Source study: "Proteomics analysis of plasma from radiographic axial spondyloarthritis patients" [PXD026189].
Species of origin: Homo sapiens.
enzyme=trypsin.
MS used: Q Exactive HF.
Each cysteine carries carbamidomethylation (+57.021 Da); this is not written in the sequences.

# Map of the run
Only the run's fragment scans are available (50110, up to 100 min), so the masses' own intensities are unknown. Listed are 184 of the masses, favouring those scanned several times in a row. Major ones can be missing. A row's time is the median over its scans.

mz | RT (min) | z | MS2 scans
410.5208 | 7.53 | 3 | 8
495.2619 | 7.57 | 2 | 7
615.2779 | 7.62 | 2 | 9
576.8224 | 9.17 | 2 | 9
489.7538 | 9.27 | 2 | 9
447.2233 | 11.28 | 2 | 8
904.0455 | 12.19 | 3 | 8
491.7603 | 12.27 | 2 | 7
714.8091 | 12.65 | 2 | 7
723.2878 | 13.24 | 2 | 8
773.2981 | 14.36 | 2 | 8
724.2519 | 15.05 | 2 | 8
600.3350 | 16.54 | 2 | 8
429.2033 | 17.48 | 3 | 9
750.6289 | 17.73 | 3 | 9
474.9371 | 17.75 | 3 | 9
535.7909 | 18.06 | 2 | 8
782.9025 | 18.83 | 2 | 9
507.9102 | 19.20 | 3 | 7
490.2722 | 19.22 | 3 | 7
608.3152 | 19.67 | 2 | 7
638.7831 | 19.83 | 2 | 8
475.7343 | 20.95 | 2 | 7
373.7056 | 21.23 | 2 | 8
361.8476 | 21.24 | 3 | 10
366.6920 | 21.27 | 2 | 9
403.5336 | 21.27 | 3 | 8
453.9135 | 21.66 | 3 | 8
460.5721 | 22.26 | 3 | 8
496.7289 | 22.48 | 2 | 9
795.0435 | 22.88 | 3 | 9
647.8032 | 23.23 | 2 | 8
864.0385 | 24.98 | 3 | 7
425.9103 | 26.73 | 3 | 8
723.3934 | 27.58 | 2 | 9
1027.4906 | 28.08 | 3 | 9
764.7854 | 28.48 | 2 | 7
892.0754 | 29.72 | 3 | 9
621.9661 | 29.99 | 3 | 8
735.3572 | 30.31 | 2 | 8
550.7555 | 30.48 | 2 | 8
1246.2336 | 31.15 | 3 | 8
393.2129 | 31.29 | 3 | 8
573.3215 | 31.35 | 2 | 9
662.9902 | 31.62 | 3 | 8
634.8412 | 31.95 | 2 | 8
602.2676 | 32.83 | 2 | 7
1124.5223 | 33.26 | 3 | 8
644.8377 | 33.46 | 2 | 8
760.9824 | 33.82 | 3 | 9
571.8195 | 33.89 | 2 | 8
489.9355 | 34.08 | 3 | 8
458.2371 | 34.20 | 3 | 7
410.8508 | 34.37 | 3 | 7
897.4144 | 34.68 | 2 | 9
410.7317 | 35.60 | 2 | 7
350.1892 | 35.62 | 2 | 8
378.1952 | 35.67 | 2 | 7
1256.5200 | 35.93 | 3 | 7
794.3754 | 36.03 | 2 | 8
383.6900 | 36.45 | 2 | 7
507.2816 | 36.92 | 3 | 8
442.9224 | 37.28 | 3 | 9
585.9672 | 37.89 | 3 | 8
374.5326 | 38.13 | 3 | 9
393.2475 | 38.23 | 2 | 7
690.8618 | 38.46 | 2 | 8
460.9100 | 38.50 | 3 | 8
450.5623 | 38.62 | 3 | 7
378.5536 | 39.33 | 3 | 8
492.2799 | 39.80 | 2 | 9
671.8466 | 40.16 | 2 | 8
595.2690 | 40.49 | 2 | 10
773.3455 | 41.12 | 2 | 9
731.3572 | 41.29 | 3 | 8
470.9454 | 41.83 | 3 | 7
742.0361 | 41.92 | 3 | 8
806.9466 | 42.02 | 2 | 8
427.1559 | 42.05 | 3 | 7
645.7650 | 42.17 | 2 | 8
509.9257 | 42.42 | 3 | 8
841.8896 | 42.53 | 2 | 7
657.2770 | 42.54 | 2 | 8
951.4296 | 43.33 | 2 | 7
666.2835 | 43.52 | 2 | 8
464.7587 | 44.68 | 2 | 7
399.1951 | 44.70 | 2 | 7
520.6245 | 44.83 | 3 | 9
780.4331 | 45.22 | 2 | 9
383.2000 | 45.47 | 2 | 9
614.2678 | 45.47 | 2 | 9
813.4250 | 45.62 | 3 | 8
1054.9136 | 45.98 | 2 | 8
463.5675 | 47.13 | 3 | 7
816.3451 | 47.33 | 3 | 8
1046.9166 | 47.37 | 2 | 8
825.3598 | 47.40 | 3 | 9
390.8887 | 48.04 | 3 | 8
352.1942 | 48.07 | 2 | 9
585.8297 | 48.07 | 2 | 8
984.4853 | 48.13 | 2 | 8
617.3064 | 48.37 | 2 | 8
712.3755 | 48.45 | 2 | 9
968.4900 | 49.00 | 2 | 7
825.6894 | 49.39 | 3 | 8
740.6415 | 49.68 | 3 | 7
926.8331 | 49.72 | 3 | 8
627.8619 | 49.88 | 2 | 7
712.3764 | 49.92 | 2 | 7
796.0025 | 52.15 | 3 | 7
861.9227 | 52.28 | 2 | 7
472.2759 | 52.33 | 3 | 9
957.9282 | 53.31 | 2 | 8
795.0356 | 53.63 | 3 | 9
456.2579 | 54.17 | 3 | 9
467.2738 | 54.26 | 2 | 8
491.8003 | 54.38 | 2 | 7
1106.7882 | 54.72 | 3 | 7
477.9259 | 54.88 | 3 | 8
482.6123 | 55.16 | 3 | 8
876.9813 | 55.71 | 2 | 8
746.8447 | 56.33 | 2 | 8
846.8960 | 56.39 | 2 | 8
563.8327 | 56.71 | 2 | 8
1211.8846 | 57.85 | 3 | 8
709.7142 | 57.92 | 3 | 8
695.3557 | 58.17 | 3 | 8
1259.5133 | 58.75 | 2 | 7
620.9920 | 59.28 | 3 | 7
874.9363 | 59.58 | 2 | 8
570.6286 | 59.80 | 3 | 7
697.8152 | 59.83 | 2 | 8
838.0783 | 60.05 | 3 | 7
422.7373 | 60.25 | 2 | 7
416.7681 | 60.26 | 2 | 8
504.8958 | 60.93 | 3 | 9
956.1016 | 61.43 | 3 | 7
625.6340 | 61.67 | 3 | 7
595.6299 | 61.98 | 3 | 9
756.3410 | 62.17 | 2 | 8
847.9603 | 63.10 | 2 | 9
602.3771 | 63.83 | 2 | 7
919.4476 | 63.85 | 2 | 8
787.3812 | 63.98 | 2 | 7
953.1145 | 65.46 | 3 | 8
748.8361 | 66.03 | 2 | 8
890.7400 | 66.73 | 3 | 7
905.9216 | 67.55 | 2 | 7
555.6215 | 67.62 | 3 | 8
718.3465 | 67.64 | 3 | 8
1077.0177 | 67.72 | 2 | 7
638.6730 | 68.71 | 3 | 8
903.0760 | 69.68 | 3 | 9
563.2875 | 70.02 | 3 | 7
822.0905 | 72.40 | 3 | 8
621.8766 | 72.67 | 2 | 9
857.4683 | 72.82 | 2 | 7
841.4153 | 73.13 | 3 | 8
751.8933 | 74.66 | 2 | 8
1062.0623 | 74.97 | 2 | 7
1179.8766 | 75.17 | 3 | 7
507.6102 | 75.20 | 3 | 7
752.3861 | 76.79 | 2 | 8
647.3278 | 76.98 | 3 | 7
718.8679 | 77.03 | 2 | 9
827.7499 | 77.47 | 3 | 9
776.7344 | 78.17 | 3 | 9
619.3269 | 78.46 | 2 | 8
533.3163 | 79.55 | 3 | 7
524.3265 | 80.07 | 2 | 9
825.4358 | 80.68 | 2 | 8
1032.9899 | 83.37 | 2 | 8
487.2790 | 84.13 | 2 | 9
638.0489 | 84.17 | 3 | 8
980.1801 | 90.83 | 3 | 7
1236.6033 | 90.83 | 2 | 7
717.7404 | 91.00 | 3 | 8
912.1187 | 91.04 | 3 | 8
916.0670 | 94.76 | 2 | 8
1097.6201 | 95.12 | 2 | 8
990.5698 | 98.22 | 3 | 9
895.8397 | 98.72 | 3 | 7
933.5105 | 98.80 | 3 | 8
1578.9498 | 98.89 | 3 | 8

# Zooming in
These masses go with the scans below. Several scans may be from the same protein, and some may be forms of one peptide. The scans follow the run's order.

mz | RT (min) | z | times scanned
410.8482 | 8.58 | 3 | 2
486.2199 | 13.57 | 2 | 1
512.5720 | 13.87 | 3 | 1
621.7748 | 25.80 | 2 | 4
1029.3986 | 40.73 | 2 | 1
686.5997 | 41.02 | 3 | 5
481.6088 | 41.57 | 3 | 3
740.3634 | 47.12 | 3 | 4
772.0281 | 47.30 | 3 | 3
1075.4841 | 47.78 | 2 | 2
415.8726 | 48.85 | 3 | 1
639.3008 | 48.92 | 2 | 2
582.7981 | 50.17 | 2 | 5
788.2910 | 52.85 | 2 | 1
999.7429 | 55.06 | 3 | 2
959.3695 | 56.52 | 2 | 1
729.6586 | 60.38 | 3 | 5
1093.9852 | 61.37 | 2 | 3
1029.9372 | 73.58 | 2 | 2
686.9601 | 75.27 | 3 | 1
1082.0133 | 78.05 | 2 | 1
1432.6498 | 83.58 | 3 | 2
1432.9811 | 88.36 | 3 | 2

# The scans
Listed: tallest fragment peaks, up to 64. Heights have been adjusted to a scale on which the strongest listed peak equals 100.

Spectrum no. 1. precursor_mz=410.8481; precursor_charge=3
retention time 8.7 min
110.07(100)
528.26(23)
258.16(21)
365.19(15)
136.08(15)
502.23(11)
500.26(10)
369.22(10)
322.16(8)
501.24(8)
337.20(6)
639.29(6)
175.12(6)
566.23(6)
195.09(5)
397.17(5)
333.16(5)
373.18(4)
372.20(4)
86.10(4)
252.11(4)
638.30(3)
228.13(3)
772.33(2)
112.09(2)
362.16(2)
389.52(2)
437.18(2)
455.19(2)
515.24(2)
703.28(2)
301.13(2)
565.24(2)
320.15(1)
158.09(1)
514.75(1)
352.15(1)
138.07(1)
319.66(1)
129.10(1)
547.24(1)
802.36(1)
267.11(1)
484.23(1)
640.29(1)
Peak annotations:
* 86.10 = immonium L/I
* 110.07 = immonium H
* 112.09 = immonium R-NH3
* 136.08 = immonium Y
* 158.09 = y1-NH3
* 175.12 = y1
* 195.09 = b2
* 228.13 = internal GGL
* 252.11 = b3
* 258.16 = y2-CH4SO
* 267.11 = internal HE
* 301.13 = internal YH
* 322.16 = y2
* 333.16 = b6++
* 337.20 = a4
* 352.15 = y5++
* 365.19 = b4
* 373.18 = y3-CH4SO
* 389.52 = p-CH4SO+++
* 437.18 = y3
* 455.19 = b8++
* 500.26 = a5
* 502.23 = y4-CH4SO
* 515.24 = y9-CH4SO++
* 528.26 = b5
* 547.24 = y9++
* 566.23 = y4
* 639.29 = y5-CH4SO
* 703.28 = y5
Putative peptide: HGGLYHEN(deam)M(ox)R, probability 99%
Protein: Complement factor H (CFH, P08603)

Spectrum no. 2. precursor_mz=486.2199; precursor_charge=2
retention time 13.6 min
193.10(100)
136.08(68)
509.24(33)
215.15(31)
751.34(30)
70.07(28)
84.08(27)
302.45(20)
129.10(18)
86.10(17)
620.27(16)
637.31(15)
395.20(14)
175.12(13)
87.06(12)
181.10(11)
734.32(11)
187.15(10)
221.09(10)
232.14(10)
Peak annotations:
* 87.06 = immonium N
* 136.08 = immonium Y
* 175.12 = y1
* 193.10 = a2
* 221.09 = b2
* 232.14 = y2
* 395.20 = y3
* 509.24 = y4
* 620.27 = y5-NH3
* 637.31 = y5
* 734.32 = y6-NH3
* 751.34 = y6
Putative peptide: GYNQNYGR, probability 99%
Protein: Complement factor H (CFH, P08603) (or a close relative)

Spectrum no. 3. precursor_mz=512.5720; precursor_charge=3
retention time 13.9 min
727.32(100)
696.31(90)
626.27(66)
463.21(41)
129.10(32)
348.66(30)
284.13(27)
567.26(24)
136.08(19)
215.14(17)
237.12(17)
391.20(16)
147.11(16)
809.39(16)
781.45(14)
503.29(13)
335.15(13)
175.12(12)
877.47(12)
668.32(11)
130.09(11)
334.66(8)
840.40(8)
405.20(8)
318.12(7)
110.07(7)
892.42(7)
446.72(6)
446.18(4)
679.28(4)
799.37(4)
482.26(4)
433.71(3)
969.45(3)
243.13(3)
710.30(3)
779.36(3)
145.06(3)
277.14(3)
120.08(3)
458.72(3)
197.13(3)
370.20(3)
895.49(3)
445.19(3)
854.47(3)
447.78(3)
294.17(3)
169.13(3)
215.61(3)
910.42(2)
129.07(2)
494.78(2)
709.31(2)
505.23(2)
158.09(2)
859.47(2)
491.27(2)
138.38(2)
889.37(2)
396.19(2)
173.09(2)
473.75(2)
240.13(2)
Peak annotations:
* 110.07 = immonium H
* 136.08 = immonium Y
* 158.09 = y1-NH3
* 175.12 = y1
* 197.13 = internal IT-H2O
* 215.14 = internal IT
* 243.13 = internal EI
* 277.14 = b2-NH3
* 284.13 = b5++
* 294.17 = b2
* 318.12 = y2-NH3
* 335.15 = y2
* 348.66 = b6++
* 396.19 = b7-H2O++
* 405.20 = b7++
* 445.19 = y3-H2O
* 446.18 = y3-NH3
* 446.72 = b8-H2O++
* 463.21 = y3
* 567.26 = b5
* 626.27 = y4
* 679.28 = b6-NH3
* 696.31 = b6
* 709.31 = y5-H2O
* 710.30 = y5-NH3
* 727.32 = y5
* 809.39 = b7
* 840.40 = y6
* 892.42 = b8-H2O
* 969.45 = y7
Putative peptide: HRTGDEITYQCR, probability 99%
Protein: Complement factor H (CFH, P08603)

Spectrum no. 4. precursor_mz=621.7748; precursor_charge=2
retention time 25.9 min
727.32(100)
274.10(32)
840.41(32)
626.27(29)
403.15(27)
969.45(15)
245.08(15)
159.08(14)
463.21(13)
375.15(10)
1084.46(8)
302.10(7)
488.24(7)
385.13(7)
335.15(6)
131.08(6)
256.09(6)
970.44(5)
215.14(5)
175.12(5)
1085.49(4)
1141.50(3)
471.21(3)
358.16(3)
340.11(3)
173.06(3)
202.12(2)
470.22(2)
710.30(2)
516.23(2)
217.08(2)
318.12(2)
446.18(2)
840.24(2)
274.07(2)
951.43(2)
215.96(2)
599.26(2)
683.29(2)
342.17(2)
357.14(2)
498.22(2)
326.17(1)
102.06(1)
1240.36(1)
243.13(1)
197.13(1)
Against scan 3, the neutral mass is about 293.16 Da lighter. Recurring here: that scan's y1, y2, y3, y4, y5, y6 and y7. Moved by the same mass: that scan's b5 to 274.10 (b3 here), b6 to 403.15 (b4 here), b7 to 516.23 (b5 here).
Peak annotations:
* 102.06 = immonium E
* 131.08 = a2
* 159.08 = b2
* 173.06 = internal GD
* 175.12 = y1
* 197.13 = internal IT-H2O
* 215.14 = internal IT
* 217.08 = internal DE-CO
* 243.13 = internal EI
* 245.08 = internal DE
* 256.09 = b3-H2O
* 274.10 = b3
* 302.10 = internal GDE
* 318.12 = y2-NH3
* 335.15 = y2
* 358.16 = internal DEI
* 375.15 = a4
* 385.13 = b4-H2O
* 403.15 = b4
* 446.18 = y3-NH3
* 463.21 = y3
* 488.24 = a5
* 498.22 = b5-H2O
* 516.23 = b5
* 599.26 = b6-H2O
* 626.27 = y4
* 710.30 = y5-NH3
* 727.32 = y5
* 840.41 = y6
* 951.43 = y7-H2O
* 969.45 = y7
* 1084.46 = y8
* 1141.50 = y9
Putative peptide: TGDEITYQCR, probability 99%
Protein: Complement factor H (CFH, P08603)

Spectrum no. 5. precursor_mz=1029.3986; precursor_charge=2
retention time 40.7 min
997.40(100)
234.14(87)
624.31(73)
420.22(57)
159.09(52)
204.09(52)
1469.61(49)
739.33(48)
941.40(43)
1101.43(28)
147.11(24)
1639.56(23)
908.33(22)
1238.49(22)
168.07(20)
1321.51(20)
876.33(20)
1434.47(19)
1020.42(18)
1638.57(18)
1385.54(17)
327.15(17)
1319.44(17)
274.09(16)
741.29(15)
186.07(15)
Peak annotations:
* 147.11 = y1
* 159.09 = immonium W
* 234.14 = y2
* 420.22 = y3
* 624.31 = y5
* 739.33 = y6
* 876.33 = y15-CH4SO++
* 908.33 = y15++
* 941.40 = y8
* 997.40 = p-CH4SO++
* 1101.43 = y9
* 1238.49 = y10
* 1319.44 = b11
* 1385.54 = y11
* 1434.47 = b12
* 1638.57 = b14
Putative peptide: IEGDEEM(ox)HCSDDGFWSK, probability 99%
Protein: Complement factor H (CFH, P08603)

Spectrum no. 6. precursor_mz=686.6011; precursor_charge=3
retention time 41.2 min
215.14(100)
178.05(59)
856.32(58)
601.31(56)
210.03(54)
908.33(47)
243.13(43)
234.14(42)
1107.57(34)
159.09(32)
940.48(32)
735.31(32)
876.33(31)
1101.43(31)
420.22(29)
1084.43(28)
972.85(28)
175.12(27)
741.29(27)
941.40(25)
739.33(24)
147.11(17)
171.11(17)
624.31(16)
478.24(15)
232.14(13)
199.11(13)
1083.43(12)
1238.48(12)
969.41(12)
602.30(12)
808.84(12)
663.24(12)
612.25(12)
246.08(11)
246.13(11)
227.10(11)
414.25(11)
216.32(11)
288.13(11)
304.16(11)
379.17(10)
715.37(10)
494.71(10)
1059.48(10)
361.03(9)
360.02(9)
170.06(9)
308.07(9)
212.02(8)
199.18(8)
Same neutral mass as scan 5, in a different charge state. Recurring here: scan 5's y2, y3, y5, y6, y8, y9, y10 and y15++.
Peak annotations:
* 147.11 = y1
* 159.09 = immonium W
* 215.14 = a2
* 234.14 = y2
* 243.13 = b2
* 420.22 = y3
* 624.31 = y5
* 739.33 = y6
* 876.33 = y15-CH4SO++
* 908.33 = y15++
* 941.40 = y8
* 972.85 = y16++
* 1101.43 = y9
* 1238.48 = y10
Putative peptide: IEGDEEM(ox)HCSDDGFWSK, probability 99%
Protein: Complement factor H (CFH, P08603)

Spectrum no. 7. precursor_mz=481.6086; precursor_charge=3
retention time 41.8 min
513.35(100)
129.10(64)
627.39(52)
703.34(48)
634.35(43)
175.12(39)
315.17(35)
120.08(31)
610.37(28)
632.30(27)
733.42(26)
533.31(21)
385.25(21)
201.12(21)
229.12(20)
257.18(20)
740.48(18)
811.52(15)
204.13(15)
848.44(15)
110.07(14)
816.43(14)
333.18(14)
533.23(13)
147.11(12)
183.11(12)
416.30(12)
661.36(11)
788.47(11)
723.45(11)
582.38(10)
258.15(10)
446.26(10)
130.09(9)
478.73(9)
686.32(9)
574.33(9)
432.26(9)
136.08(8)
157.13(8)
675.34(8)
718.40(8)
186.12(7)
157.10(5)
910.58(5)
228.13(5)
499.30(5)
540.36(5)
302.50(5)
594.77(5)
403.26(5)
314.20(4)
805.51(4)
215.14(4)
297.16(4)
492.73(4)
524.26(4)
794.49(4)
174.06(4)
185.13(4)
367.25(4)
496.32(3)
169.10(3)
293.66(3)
Peak annotations:
* 129.10 = y1-H2O
* 130.09 = y1-NH3
* 147.11 = y1
* 157.13 = internal AL-CO
* 169.10 = b2-NH3
* 185.13 = internal AL
* 186.12 = b2
* 228.13 = internal LN
* 257.18 = y4++
* 297.16 = b3-H2O
* 314.20 = y5++
* 315.17 = b3
* 367.25 = internal PLR
* 416.30 = y3
* 496.32 = y4-NH3
* 513.35 = y4
* 533.23 = b4
* 610.37 = y5-NH3
* 627.39 = y5
* 632.30 = b5
* 675.34 = a6
* 703.34 = b6
* 723.45 = y6-NH3
* 740.48 = y6
* 794.49 = y7-NH3
* 811.52 = y7
* 816.43 = b7
* 910.58 = y8
Putative peptide: KGEW(diox)VALNPLRK, probability 90%
Protein: Complement factor H (CFH, P08603)

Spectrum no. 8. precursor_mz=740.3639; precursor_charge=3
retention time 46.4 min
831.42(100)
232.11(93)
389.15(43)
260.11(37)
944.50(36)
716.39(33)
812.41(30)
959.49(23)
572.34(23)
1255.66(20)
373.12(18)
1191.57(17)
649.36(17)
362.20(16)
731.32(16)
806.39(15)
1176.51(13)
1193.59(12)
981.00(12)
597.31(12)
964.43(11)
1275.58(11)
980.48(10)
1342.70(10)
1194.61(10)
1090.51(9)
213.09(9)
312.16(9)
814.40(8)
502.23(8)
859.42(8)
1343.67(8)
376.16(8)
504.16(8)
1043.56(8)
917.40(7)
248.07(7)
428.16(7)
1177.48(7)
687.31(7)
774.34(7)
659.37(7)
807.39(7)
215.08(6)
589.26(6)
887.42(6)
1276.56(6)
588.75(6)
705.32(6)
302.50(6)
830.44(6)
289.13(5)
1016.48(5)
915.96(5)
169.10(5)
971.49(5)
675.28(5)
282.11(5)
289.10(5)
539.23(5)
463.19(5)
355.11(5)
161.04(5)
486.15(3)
Peak annotations:
* 213.09 = internal PD
* 232.11 = a2
* 248.07 = internal SC
* 260.11 = b2
* 289.13 = internal CK
* 312.16 = internal PDV
* 362.20 = y3
* 376.16 = internal SCK
* 389.15 = b3
* 463.19 = internal SCKS
* 502.23 = b4
* 572.34 = y5
* 588.75 = b10++
* 589.26 = b5
* 659.37 = y6
* 716.39 = y7
* 807.39 = y15-NH3++
* 814.40 = y8-NH3
* 831.42 = y8
* 859.42 = y16++
* 915.96 = y17++
* 944.50 = y9
* 964.43 = b8
* 971.49 = y18-H2O++
* 980.48 = y18++
* 1043.56 = y10
* 1176.51 = b10
* 1255.66 = y12
* 1275.58 = b11
* 1342.70 = y13
Putative peptide: CVEISCKSPDVIN(deam)GSPISQK, probability 99%
Protein: Complement factor H (CFH, P08603)

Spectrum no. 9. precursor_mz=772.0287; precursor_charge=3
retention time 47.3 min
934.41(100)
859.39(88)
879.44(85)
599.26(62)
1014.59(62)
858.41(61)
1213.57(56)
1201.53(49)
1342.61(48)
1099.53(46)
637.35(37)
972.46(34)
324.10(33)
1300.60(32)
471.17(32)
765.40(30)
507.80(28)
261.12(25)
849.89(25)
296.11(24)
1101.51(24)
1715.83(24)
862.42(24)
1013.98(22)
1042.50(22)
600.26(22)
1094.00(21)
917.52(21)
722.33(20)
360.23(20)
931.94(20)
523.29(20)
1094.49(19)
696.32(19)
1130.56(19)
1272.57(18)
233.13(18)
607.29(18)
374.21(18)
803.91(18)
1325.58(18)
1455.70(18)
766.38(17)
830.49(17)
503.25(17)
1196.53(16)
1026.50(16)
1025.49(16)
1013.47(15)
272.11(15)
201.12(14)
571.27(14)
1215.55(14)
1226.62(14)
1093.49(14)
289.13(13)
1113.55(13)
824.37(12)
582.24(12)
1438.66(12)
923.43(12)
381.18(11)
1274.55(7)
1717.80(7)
Peak annotations:
* 233.13 = internal PY-CO
* 261.12 = internal PY
* 272.11 = b2-NH3
* 289.13 = b2
* 296.11 = internal CY-CO
* 324.10 = internal CY
* 360.23 = y3
* 374.21 = internal PYL
* 471.17 = internal CYF
* 503.25 = internal PYLE
* 523.29 = y4
* 571.27 = a4
* 582.24 = b4-NH3
* 599.26 = b4
* 607.29 = y10++
* 637.35 = y5
* 696.32 = b5
* 765.40 = y6
* 849.89 = y14-NH3++
* 858.41 = y14++
* 859.39 = b6
* 862.42 = y7-NH3
* 879.44 = y7
* 923.43 = y15-NH3++
* 931.94 = y15++
* 972.46 = b7
* 1013.47 = y16++
* 1025.49 = y8-NH3
* 1026.50 = y8-NH3 M+1
* 1042.50 = y8
* 1093.49 = y17++
* 1099.53 = y9
* 1101.51 = b8
* 1196.53 = y10-NH3
* 1213.57 = y10
* 1215.55 = b9
* 1272.57 = b10
* 1325.58 = y11-NH3
* 1342.61 = y11
* 1438.66 = y12-NH3
* 1455.70 = y12
* 1715.83 = y14
Putative peptide: KCYFPYLENGYNQNYGRK, probability 99%
Protein: Complement factor H (CFH, P08603) (or a close relative)
Probable co-eluting peptide: VTTVASHTSDSDVPSGVTEVVVK, charge 3, m/z 772.06; its peaks: b2 201.12, y8 830.49, y9 917.52, b12 1201.53, b13 1300.60

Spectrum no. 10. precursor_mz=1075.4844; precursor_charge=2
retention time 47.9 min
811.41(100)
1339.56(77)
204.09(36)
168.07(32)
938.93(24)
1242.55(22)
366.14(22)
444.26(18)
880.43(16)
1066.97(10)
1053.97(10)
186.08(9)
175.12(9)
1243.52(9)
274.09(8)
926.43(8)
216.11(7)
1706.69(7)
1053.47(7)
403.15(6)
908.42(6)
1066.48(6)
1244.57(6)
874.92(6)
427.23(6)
Relative to scan 4, this peptide measures about 907.42 Da heavier. Shared peaks include that scan's b4 and y1. Shifted by that mass: scan 4's y2 to 1242.55 (y10 here).
Peak annotations:
* 175.12 = y1
* 403.15 = b4
* 427.23 = y4-NH3
* 444.26 = y4
* 811.41 = y7
* 908.42 = y8-H2O
* 926.43 = y8
* 938.93 = y15++
* 1066.48 = p-H2O++
* 1066.97 = p-NH3++
* 1242.55 = y10
* 1339.56 = b11
* 1706.69 = b14
Putative peptide: TGDEITYQCRN(deam)GFYPATR, probability 90%
Protein: Complement factor H (CFH, P08603)

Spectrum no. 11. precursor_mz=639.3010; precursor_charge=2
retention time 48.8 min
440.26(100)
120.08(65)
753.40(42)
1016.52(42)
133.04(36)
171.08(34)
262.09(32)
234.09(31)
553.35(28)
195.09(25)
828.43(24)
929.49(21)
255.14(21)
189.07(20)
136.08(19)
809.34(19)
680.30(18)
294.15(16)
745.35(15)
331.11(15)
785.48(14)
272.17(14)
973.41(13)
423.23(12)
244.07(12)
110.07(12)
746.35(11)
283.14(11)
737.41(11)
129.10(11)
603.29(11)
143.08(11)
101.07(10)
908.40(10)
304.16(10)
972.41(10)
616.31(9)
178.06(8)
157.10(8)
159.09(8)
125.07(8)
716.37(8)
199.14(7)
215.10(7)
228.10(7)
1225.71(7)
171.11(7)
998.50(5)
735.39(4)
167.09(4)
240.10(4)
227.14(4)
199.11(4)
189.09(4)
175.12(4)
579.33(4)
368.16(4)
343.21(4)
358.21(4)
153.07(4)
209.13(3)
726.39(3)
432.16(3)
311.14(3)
Peak annotations:
* 133.04 = a1
* 159.09 = immonium W
* 171.08 = internal TS-H2O
* 175.12 = y1
* 189.09 = internal TS
* 234.09 = a2
* 244.07 = b2-H2O
* 255.14 = y2-NH3
* 262.09 = b2
* 272.17 = y2
* 331.11 = b3-H2O
* 343.21 = y3
* 423.23 = y4-NH3
* 432.16 = b4-H2O
* 440.26 = y4
* 553.35 = y5
* 828.43 = y7
* 929.49 = y8
* 998.50 = y9-H2O
* 1016.52 = y9
Putative peptide: CTSTGW(diox)IPAPR, probability 85%
Protein: Complement factor H (CFH, P08603)

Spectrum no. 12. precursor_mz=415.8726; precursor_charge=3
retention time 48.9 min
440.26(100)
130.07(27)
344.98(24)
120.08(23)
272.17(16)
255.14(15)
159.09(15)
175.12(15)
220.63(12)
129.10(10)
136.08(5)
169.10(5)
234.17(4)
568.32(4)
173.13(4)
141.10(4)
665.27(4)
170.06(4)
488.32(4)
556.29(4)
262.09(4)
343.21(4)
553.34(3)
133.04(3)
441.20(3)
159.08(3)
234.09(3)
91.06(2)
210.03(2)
Relative to scan 11, the neutral mass is about 31.99 Da lighter. Recurring here: that scan's b2, y1, y2, y3, y4 and y5.
Peak annotations:
* 133.04 = a1
* 141.10 = internal PA-CO
* 159.08 = internal TG
* 159.09 = immonium W
* 169.10 = internal PA
* 175.12 = y1
* 220.63 = y4++
* 234.09 = a2
* 255.14 = y2-NH3
* 262.09 = b2
* 272.17 = y2
* 343.21 = y3
* 440.26 = y4
* 553.34 = y5
Putative peptide: CTSTGWIPAPR, probability 99%
Protein: Complement factor H (CFH, P08603)

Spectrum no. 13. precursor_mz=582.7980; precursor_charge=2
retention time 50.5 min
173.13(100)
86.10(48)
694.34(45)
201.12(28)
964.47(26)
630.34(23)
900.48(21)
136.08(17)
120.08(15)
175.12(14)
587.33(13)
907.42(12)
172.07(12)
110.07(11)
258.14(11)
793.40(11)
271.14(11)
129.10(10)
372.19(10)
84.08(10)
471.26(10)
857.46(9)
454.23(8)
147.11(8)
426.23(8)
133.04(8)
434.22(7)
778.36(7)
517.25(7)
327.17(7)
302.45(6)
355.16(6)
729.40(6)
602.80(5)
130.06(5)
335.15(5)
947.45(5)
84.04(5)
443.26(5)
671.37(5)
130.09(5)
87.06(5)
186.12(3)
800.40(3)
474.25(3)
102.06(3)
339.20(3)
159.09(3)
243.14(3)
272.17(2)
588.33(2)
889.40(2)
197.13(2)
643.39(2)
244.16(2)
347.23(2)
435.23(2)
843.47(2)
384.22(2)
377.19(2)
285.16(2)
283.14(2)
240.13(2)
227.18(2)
Peak annotations:
* 86.10 = immonium L/I
* 87.06 = immonium N
* 133.04 = immonium C(cam)
* 172.07 = internal GN
* 173.13 = a2
* 175.12 = y1
* 201.12 = b2
* 240.13 = b3-H2O
* 258.14 = b3
* 271.14 = internal GNV
* 285.16 = internal LGN
* 335.15 = y2
* 355.16 = b4-NH3
* 372.19 = b4
* 384.22 = internal LGNV
* 434.22 = y3
* 454.23 = y7++
* 471.26 = b5
* 517.25 = y4-CH4SO
* 630.34 = y5-CH4SO
* 694.34 = y5
* 729.40 = y6-CH4SO
* 793.40 = y6
* 900.48 = y8-CH4SO
* 947.45 = y8-NH3
* 964.47 = y8
Putative peptide: SLGNVIM(ox)VCR, probability 99%
Protein: Complement factor H (CFH, P08603)

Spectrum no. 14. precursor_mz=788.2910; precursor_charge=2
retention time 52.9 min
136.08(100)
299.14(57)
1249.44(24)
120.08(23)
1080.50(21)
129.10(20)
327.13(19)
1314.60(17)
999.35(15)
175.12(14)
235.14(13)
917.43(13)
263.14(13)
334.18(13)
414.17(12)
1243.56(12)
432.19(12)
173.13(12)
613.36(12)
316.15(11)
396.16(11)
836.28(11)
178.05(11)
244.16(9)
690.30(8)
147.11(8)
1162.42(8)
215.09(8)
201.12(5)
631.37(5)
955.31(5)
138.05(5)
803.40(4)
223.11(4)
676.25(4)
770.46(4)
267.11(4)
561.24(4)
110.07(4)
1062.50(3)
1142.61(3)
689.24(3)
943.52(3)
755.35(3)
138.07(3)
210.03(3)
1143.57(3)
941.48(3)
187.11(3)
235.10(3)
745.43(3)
Peak annotations:
* 110.07 = immonium H
* 120.08 = immonium F
* 136.08 = immonium Y
* 267.11 = internal EH
* 299.14 = a2
* 327.13 = b2
* 396.16 = b3-H2O
* 414.17 = b3
* 432.19 = y3
* 836.28 = y6
* 999.35 = y7
* 1162.42 = y8
* 1249.44 = y9
Putative peptide: YYSYYCDEHFE, probability 99%
Protein: Complement factor H (CFH, P08603) (or a close relative)

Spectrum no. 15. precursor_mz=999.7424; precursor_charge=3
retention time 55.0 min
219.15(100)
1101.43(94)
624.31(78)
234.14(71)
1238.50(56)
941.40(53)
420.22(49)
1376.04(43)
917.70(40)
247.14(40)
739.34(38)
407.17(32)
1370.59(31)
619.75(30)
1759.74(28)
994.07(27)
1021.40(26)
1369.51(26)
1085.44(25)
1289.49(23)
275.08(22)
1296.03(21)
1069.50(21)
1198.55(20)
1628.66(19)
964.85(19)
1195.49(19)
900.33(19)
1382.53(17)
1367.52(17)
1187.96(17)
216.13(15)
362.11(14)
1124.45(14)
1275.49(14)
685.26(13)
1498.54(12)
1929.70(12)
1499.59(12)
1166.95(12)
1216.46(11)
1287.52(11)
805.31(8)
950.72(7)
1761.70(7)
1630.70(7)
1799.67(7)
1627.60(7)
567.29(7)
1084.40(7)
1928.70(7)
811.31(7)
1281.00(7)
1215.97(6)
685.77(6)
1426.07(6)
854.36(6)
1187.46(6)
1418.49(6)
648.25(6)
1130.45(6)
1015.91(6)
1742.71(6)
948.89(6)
Compared with scan 5, this peptide measures about 939.42 Da heavier. The peaks in common include that scan's y2, y3, y5, y6, y8, y9 and y10.
Peak annotations:
* 216.13 = y2-H2O
* 219.15 = a2
* 234.14 = y2
* 247.14 = b2
* 275.08 = internal CN
* 362.11 = internal CNS
* 407.17 = b3
* 420.22 = y3
* 567.29 = y4
* 619.75 = y10++
* 624.31 = y5
* 648.25 = b6-NH3
* 685.26 = y11++
* 739.34 = y6
* 805.31 = y13-H2O++
* 811.31 = b7-NH3
* 854.36 = y7
* 900.33 = y15++
* 917.70 = y23+++
* 941.40 = y8
* 948.89 = b16++
* 950.72 = y24+++
* 964.85 = y16++
* 994.07 = p-NH3+++
* 1021.40 = y17++
* 1069.50 = b9
* 1084.40 = y9-NH3
* 1085.44 = y18++
* 1101.43 = y9
* 1187.46 = b20++
* 1187.96 = b20++ M+1
* 1195.49 = y20++
* 1198.55 = b10
* 1215.97 = b21++
* 1238.50 = y10
* 1281.00 = b22-NH3++
* 1287.52 = y22-NH3++
* 1289.49 = b22++
* 1296.03 = y22++
* 1367.52 = y23-NH3++
* 1369.51 = y11
* 1370.59 = b12
* 1376.04 = y23++
* 1382.53 = b23++
* 1426.07 = b24++
* 1627.60 = y13
* 1742.71 = b15-NH3
* 1759.74 = b15
* 1799.67 = y15
* 1928.70 = y16
* 1929.70 = y16 M+1
Putative peptide: FVCNSGYKIEGDEEMHCSDDGFWSK, probability 99%
Protein: Complement factor H (CFH, P08603)

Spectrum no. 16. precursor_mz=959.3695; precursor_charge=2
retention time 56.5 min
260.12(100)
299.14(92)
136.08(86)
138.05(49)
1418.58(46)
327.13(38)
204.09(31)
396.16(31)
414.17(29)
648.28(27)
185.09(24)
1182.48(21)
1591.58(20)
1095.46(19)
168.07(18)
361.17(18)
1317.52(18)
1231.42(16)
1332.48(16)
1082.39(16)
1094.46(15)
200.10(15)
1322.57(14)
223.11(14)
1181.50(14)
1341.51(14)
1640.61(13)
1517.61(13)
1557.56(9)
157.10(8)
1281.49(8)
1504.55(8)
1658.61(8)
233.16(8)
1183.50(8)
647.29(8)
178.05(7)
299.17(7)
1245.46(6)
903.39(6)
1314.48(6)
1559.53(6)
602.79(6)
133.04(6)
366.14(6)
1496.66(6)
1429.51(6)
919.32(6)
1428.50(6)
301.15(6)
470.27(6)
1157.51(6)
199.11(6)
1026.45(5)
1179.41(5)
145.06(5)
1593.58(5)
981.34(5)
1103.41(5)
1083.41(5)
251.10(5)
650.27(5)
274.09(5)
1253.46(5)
Relative to scan 14, this peptide measures about 342.16 Da heavier. Shared peaks include scan 14's b2 and b3. Moved by the same mass: that scan's y7 to 1341.51 (y11 here), y8 to 1504.55 (y12 here), y9 to 1591.58 (y13 here).
Peak annotations:
* 133.04 = immonium C(cam)
* 136.08 = immonium Y
* 145.06 = y2-H2O
* 157.10 = internal PS-CO
* 185.09 = internal PS
* 199.11 = internal TP
* 223.11 = internal YS-CO
* 251.10 = internal YS
* 260.12 = y3
* 299.14 = a2
* 327.13 = b2
* 361.17 = y4
* 396.16 = b3-H2O
* 414.17 = b3
* 903.39 = y8
* 1341.51 = y11
* 1428.50 = b10
* 1429.51 = b10 M+1
* 1504.55 = y12
* 1557.56 = b11
* 1591.58 = y13
* 1640.61 = b12-H2O
* 1658.61 = b12
Putative peptide: YYSYYCDEHFETPSG, probability 99%
Protein: Complement factor H (CFH, P08603) (or a close relative)

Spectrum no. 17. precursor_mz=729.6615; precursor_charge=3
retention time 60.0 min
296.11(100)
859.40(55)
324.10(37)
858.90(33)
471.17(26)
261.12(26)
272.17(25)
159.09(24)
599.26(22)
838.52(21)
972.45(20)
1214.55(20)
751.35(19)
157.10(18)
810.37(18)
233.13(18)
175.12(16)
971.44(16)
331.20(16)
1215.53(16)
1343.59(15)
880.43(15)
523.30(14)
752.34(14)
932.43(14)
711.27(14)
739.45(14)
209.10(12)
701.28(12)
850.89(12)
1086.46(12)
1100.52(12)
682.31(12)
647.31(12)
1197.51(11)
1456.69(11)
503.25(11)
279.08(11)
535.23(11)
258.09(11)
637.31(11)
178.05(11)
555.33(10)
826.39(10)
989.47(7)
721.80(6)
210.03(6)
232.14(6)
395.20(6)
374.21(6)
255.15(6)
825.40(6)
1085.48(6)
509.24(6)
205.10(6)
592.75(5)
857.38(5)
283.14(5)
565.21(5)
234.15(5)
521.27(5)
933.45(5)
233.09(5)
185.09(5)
Peak annotations:
* 296.11 = a2
* 324.10 = b2
* 374.21 = internal PYL
* 471.17 = b3
* 503.25 = internal PYLE
* 521.27 = internal FPYL
* 523.30 = y4
* 599.26 = y10-NH3++
* 810.37 = y13++
* 858.90 = y14++
* 880.43 = y7
* 932.43 = y15++
* 1100.52 = y9
* 1197.51 = y10-NH3
* 1214.55 = y10
* 1343.59 = y11
* 1456.69 = y12
Putative peptide: CYFPYLENGYNQN(deam)YGRK, probability 45%; else CYFPYLENGYNQ(deam)NYGRK, probability 25%; else CYFPYLENGYN(deam)QNYGRK, probability 15%
Protein: Complement factor H (CFH, P08603) (or a close relative)

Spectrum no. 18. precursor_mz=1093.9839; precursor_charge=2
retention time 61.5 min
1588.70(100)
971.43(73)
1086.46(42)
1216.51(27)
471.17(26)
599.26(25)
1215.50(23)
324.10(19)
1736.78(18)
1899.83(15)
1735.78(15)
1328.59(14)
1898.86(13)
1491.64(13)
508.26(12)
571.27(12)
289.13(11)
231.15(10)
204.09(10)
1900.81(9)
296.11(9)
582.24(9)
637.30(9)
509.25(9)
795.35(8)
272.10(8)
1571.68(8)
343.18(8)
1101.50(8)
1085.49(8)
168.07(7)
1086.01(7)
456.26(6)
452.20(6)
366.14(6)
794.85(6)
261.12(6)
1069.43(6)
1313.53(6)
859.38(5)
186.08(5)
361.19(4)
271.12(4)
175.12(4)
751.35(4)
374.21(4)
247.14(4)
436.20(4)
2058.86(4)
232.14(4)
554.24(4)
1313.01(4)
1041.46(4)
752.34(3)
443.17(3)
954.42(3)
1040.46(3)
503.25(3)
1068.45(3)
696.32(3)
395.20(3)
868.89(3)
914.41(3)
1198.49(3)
Compared with scan 9, this peptide measures about 127.11 Da lighter. The peaks in common include scan 9's b2, b4, b5, b6 and b8. Moved by the same mass, divided by the ion's charge: scan 9's y10 to 1086.46 (y9 here), y11 to 1215.50 (y10 here), y12 to 1328.59 (y11 here), y14 to 1588.70 (y13 here), y14++ to 794.85 (y13++ here).
Peak annotations:
* 175.12 = y1
* 232.14 = y2
* 261.12 = internal PY
* 271.12 = b2-H2O
* 272.10 = b2-NH3
* 289.13 = b2
* 296.11 = internal CY-CO
* 324.10 = internal CY
* 374.21 = internal PYL
* 395.20 = y3
* 452.20 = b3
* 471.17 = internal CYF
* 503.25 = internal PYLE
* 509.25 = y4
* 571.27 = a4
* 582.24 = b4-NH3
* 599.26 = b4
* 637.30 = y5
* 696.32 = b5
* 751.35 = y6
* 794.85 = y13++
* 795.35 = y13++ M+1
* 859.38 = b6
* 914.41 = y7
* 954.42 = y8-NH3
* 971.43 = y8
* 1069.43 = y9-NH3
* 1085.49 = p-NH3++
* 1086.46 = y9
* 1101.50 = b8
* 1198.49 = y10-NH3
* 1215.50 = y10
* 1216.51 = b9
* 1328.59 = y11
* 1491.64 = y12
* 1571.68 = y13-NH3
* 1588.70 = y13
* 1735.78 = y14
* 1736.78 = y14 M+1
* 1898.86 = y15
* 2058.86 = y16
Putative peptide: KCYFPYLEN(deam)GYNQNYGR, probability 99%
Protein: Complement factor H (CFH, P08603) (or a close relative)

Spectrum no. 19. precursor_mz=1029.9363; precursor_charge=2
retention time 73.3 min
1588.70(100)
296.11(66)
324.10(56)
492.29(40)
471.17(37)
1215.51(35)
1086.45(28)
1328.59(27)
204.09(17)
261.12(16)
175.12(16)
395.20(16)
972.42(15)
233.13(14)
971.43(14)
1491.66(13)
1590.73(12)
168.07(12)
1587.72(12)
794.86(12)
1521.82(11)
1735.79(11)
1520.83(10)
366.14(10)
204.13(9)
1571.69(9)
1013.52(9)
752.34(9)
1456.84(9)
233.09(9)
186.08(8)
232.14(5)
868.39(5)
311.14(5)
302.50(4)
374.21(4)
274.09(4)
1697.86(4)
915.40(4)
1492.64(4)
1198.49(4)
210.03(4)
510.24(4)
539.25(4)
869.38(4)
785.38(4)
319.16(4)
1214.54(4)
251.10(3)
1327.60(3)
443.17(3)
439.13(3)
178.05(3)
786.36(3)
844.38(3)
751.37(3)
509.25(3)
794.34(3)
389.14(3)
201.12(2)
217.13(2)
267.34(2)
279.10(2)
Peak annotations:
* 175.12 = y1
* 232.14 = y2
* 233.13 = internal PY-CO
* 261.12 = internal PY
* 296.11 = a2
* 311.14 = internal YF
* 324.10 = b2
* 374.21 = internal PYL
* 395.20 = y3
* 443.17 = a3
* 471.17 = b3
* 510.24 = y4
* 752.34 = y6
* 786.36 = y13-NH3++
* 794.86 = y13++
* 844.38 = b6
* 868.39 = y14++
* 915.40 = y7
* 972.42 = y8
* 1086.45 = y9
* 1198.49 = y10-NH3
* 1215.51 = y10
* 1328.59 = y11
* 1491.66 = y12
* 1571.69 = y13-NH3
* 1588.70 = y13
* 1735.79 = y14
Putative peptide: CYFPYLENGYNQN(deam)YGR, probability 40%; else CYFPYLENGYNQ(deam)NYGR, probability 35%; else CYFPYLENGYN(deam)QNYGR, probability 20%
Protein: Complement factor H (CFH, P08603) (or a close relative)

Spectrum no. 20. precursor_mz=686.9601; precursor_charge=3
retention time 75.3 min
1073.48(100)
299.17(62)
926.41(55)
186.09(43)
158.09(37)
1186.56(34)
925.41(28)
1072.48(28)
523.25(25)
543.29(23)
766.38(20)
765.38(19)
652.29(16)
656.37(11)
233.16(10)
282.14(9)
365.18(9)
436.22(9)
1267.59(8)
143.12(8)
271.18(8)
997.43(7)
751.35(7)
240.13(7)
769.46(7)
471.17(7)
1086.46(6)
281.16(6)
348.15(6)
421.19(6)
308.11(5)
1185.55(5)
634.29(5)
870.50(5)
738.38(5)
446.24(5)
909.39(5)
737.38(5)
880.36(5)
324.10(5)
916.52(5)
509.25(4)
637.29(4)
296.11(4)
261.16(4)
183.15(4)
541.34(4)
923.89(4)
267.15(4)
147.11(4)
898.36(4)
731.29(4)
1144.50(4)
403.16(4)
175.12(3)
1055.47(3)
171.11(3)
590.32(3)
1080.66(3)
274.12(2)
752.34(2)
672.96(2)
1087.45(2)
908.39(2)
Peak annotations:
* 158.09 = y1-NH3
* 175.12 = y1
* 296.11 = a2
* 324.10 = b2
* 471.17 = b3
* 509.25 = y4
* 731.29 = b5
* 751.35 = y6
* 1086.46 = y9
Putative peptide: CYFPYLEN(deam)GYNQNYGR, probability 50%; else CYFPYLENGYNQ(deam)NYGR, probability 10%
Protein: Complement factor H (CFH, P08603) (or a close relative), if the peptide is right

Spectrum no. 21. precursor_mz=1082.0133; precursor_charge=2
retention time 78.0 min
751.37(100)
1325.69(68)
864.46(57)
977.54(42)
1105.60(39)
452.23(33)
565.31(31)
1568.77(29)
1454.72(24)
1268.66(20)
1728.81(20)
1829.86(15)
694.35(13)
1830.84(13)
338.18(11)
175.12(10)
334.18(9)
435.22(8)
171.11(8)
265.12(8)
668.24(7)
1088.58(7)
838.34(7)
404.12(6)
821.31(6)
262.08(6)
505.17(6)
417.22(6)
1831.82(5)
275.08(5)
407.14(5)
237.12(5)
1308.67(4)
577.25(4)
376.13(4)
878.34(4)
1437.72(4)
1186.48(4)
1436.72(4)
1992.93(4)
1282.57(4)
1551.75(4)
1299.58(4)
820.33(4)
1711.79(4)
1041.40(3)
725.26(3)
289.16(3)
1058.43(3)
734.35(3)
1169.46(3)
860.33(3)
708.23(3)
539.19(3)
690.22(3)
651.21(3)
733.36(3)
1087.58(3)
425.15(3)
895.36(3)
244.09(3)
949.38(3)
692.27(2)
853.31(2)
Peak annotations:
* 171.11 = b2
* 175.12 = y1
* 237.12 = internal YT-CO
* 244.09 = internal NE
* 262.08 = internal TC
* 265.12 = internal YT
* 275.08 = internal CN
* 334.18 = b3
* 338.18 = y2
* 376.13 = internal TCN
* 404.12 = internal CNE
* 407.14 = internal YTC-H2O
* 417.22 = b4-H2O
* 425.15 = internal YTC
* 435.22 = b4
* 452.23 = y3
* 505.17 = internal TCNE
* 539.19 = internal YTCN
* 565.31 = y4
* 577.25 = b5-H2O
* 692.27 = b6-NH3
* 694.35 = y5
* 733.36 = y6-H2O
* 734.35 = y6-NH3
* 751.37 = y6
* 820.33 = b7-H2O
* 821.31 = b7-NH3
* 838.34 = b7
* 864.46 = y7
* 878.34 = b8-NH3
* 895.36 = b8
* 977.54 = y8
* 1041.40 = b9-NH3
* 1058.43 = b9
* 1087.58 = y9-H2O
* 1088.58 = y9-NH3
* 1105.60 = y9
* 1169.46 = b10-NH3
* 1186.48 = b10
* 1268.66 = y10
* 1299.58 = b11
* 1308.67 = y11-NH3
* 1325.69 = y11
* 1436.72 = y12-H2O
* 1437.72 = y12-H2O M+1
* 1454.72 = y12
* 1551.75 = y13-NH3
* 1568.77 = y13
* 1711.79 = b15
* 1728.81 = y14
* 1829.86 = y15
Putative peptide: AVYTCNEGYQLLGEINYR, probability 99%
Protein: Complement factor H (CFH, P08603)

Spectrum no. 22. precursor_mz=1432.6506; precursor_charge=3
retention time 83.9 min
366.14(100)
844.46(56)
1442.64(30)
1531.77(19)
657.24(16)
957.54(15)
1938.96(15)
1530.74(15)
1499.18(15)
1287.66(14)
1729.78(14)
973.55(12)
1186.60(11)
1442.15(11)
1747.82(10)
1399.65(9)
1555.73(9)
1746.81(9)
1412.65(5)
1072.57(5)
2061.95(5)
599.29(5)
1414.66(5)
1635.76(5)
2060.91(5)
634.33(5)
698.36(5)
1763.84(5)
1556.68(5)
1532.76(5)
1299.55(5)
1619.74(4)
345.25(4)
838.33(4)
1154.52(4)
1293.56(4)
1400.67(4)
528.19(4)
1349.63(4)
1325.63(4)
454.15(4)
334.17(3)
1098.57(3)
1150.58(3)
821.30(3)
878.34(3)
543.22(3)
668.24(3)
Peak annotations:
* 334.17 = b3
* 345.25 = y3
* 599.29 = internal PICEV
* 634.33 = y5
* 821.30 = b7-NH3
* 838.33 = b7
* 844.46 = y7
* 878.34 = b8-NH3
* 957.54 = y8
* 1072.57 = y9
* 1186.60 = y10
* 1287.66 = y11
* 1299.55 = b11
* 1349.63 = y22++
* 1412.65 = b12
* 1442.64 = y24++
* 1499.18 = y25++
* 1530.74 = y13
* 1555.73 = y26++
* 1619.74 = y27++
* 1729.78 = y29++
* 1746.81 = y15
* 1747.82 = y15 M+1
Putative peptide: AVYTCNEGYQLLGEIN(deam)YRECDTDGWTNDIPICEVVK, probability 35%
Protein: Complement factor H (CFH, P08603), if the peptide is right

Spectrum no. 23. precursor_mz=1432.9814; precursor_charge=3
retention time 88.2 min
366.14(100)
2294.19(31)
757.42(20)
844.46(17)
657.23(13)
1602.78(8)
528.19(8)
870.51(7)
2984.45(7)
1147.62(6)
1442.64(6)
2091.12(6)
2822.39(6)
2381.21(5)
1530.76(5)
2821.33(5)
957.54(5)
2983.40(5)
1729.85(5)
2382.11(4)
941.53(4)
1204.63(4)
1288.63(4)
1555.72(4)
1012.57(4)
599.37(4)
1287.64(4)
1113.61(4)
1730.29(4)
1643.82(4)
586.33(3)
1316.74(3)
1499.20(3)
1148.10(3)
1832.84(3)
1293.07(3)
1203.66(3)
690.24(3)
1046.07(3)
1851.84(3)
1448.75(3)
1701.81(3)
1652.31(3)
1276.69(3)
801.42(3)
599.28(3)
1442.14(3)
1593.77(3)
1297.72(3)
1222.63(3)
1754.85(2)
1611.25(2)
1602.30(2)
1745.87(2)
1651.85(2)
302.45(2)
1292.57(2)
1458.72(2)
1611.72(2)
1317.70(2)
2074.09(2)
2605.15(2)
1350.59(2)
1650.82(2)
Peak annotations:
* 844.46 = y7
* 957.54 = y8
* 1293.07 = y21++
* 1442.64 = y24++
* 1499.20 = y25++
* 1530.76 = y13
* 1555.72 = y26++
* 1611.25 = y27-H2O++
* 1730.29 = y29++
* 1851.84 = y31++
Putative peptide: AVYTCNEGYQ(deam)LLGEIN(deam)YRECDTDGWTNDIPICEVVK, probability 45%; else AVYTCNEGYQLLGEIN(deam)YRECDTDGWTNDIPICEVVK as its M+1 isotope, probability 25%; else AVYTCNEGYQ(deam)LLGEINYRECDTDGWTN(deam)DIPICEVVK, probability 10%
Protein: Complement factor H (CFH, P08603)

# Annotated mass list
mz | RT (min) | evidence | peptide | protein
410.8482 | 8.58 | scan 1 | HGGLYHEN(deam)M(ox)R | CFH
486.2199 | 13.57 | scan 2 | GYNQNYGR | CFH (or a close relative)
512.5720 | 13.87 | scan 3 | HRTGDEITYQCR | CFH
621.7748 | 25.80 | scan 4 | TGDEITYQCR | CFH
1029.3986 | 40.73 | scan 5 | IEGDEEM(ox)HCSDDGFWSK | CFH
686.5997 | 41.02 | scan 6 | IEGDEEM(ox)HCSDDGFWSK | CFH
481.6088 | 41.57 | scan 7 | KGEW(diox)VALNPLRK | CFH
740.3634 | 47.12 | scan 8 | CVEISCKSPDVIN(deam)GSPISQK | CFH
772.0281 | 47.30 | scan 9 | KCYFPYLENGYNQNYGRK | CFH (or a close relative)
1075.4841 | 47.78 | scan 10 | TGDEITYQCRN(deam)GFYPATR | CFH
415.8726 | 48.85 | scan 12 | CTSTGWIPAPR | CFH
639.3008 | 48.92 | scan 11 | CTSTGW(diox)IPAPR | CFH
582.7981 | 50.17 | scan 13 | SLGNVIM(ox)VCR | CFH
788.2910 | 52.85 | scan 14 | YYSYYCDEHFE | CFH (or a close relative)
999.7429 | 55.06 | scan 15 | FVCNSGYKIEGDEEMHCSDDGFWSK | CFH
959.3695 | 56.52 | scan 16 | YYSYYCDEHFETPSG | CFH (or a close relative)
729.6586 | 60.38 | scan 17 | CYFPYLENGYNQN(deam)YGRK (site uncertain) | CFH (or a close relative)
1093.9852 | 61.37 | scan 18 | KCYFPYLEN(deam)GYNQNYGR | CFH (or a close relative)
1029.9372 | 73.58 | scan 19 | CYFPYLENGYNQN(deam)YGR (site uncertain) | CFH (or a close relative)
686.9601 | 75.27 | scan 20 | CYFPYLEN(deam)GYNQNYGR (only a guess) | CFH (or a close relative), if the peptide is right
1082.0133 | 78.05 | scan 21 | AVYTCNEGYQLLGEINYR | CFH
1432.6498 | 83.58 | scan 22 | AVYTCNEGYQLLGEIN(deam)YRECDTDGWTNDIPICEVVK (only a guess) | CFH, if the peptide is right
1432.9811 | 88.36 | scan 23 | AVYTCNEGYQ(deam)LLGEIN(deam)YRECDTDGWTNDIPICEVVK (modification uncertain) | CFH

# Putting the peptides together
- Scans 1, 2, 3, 4, 5, 6, 7, 8, 9, 10, 11, 12, 13, 14, 15, 16, 17, 18, 19, 21 and 23: 19 peptides of Complement factor H (CFH, P08603). These scans cover residues 58-79, 110-145, 176-200, 205-224, 284-303, 309-319, 332-341, 352-366 and 388-405 of its 1231 residues. 7 of the peptides could also come from a close relative. Scans 20 and 22 may belong here too.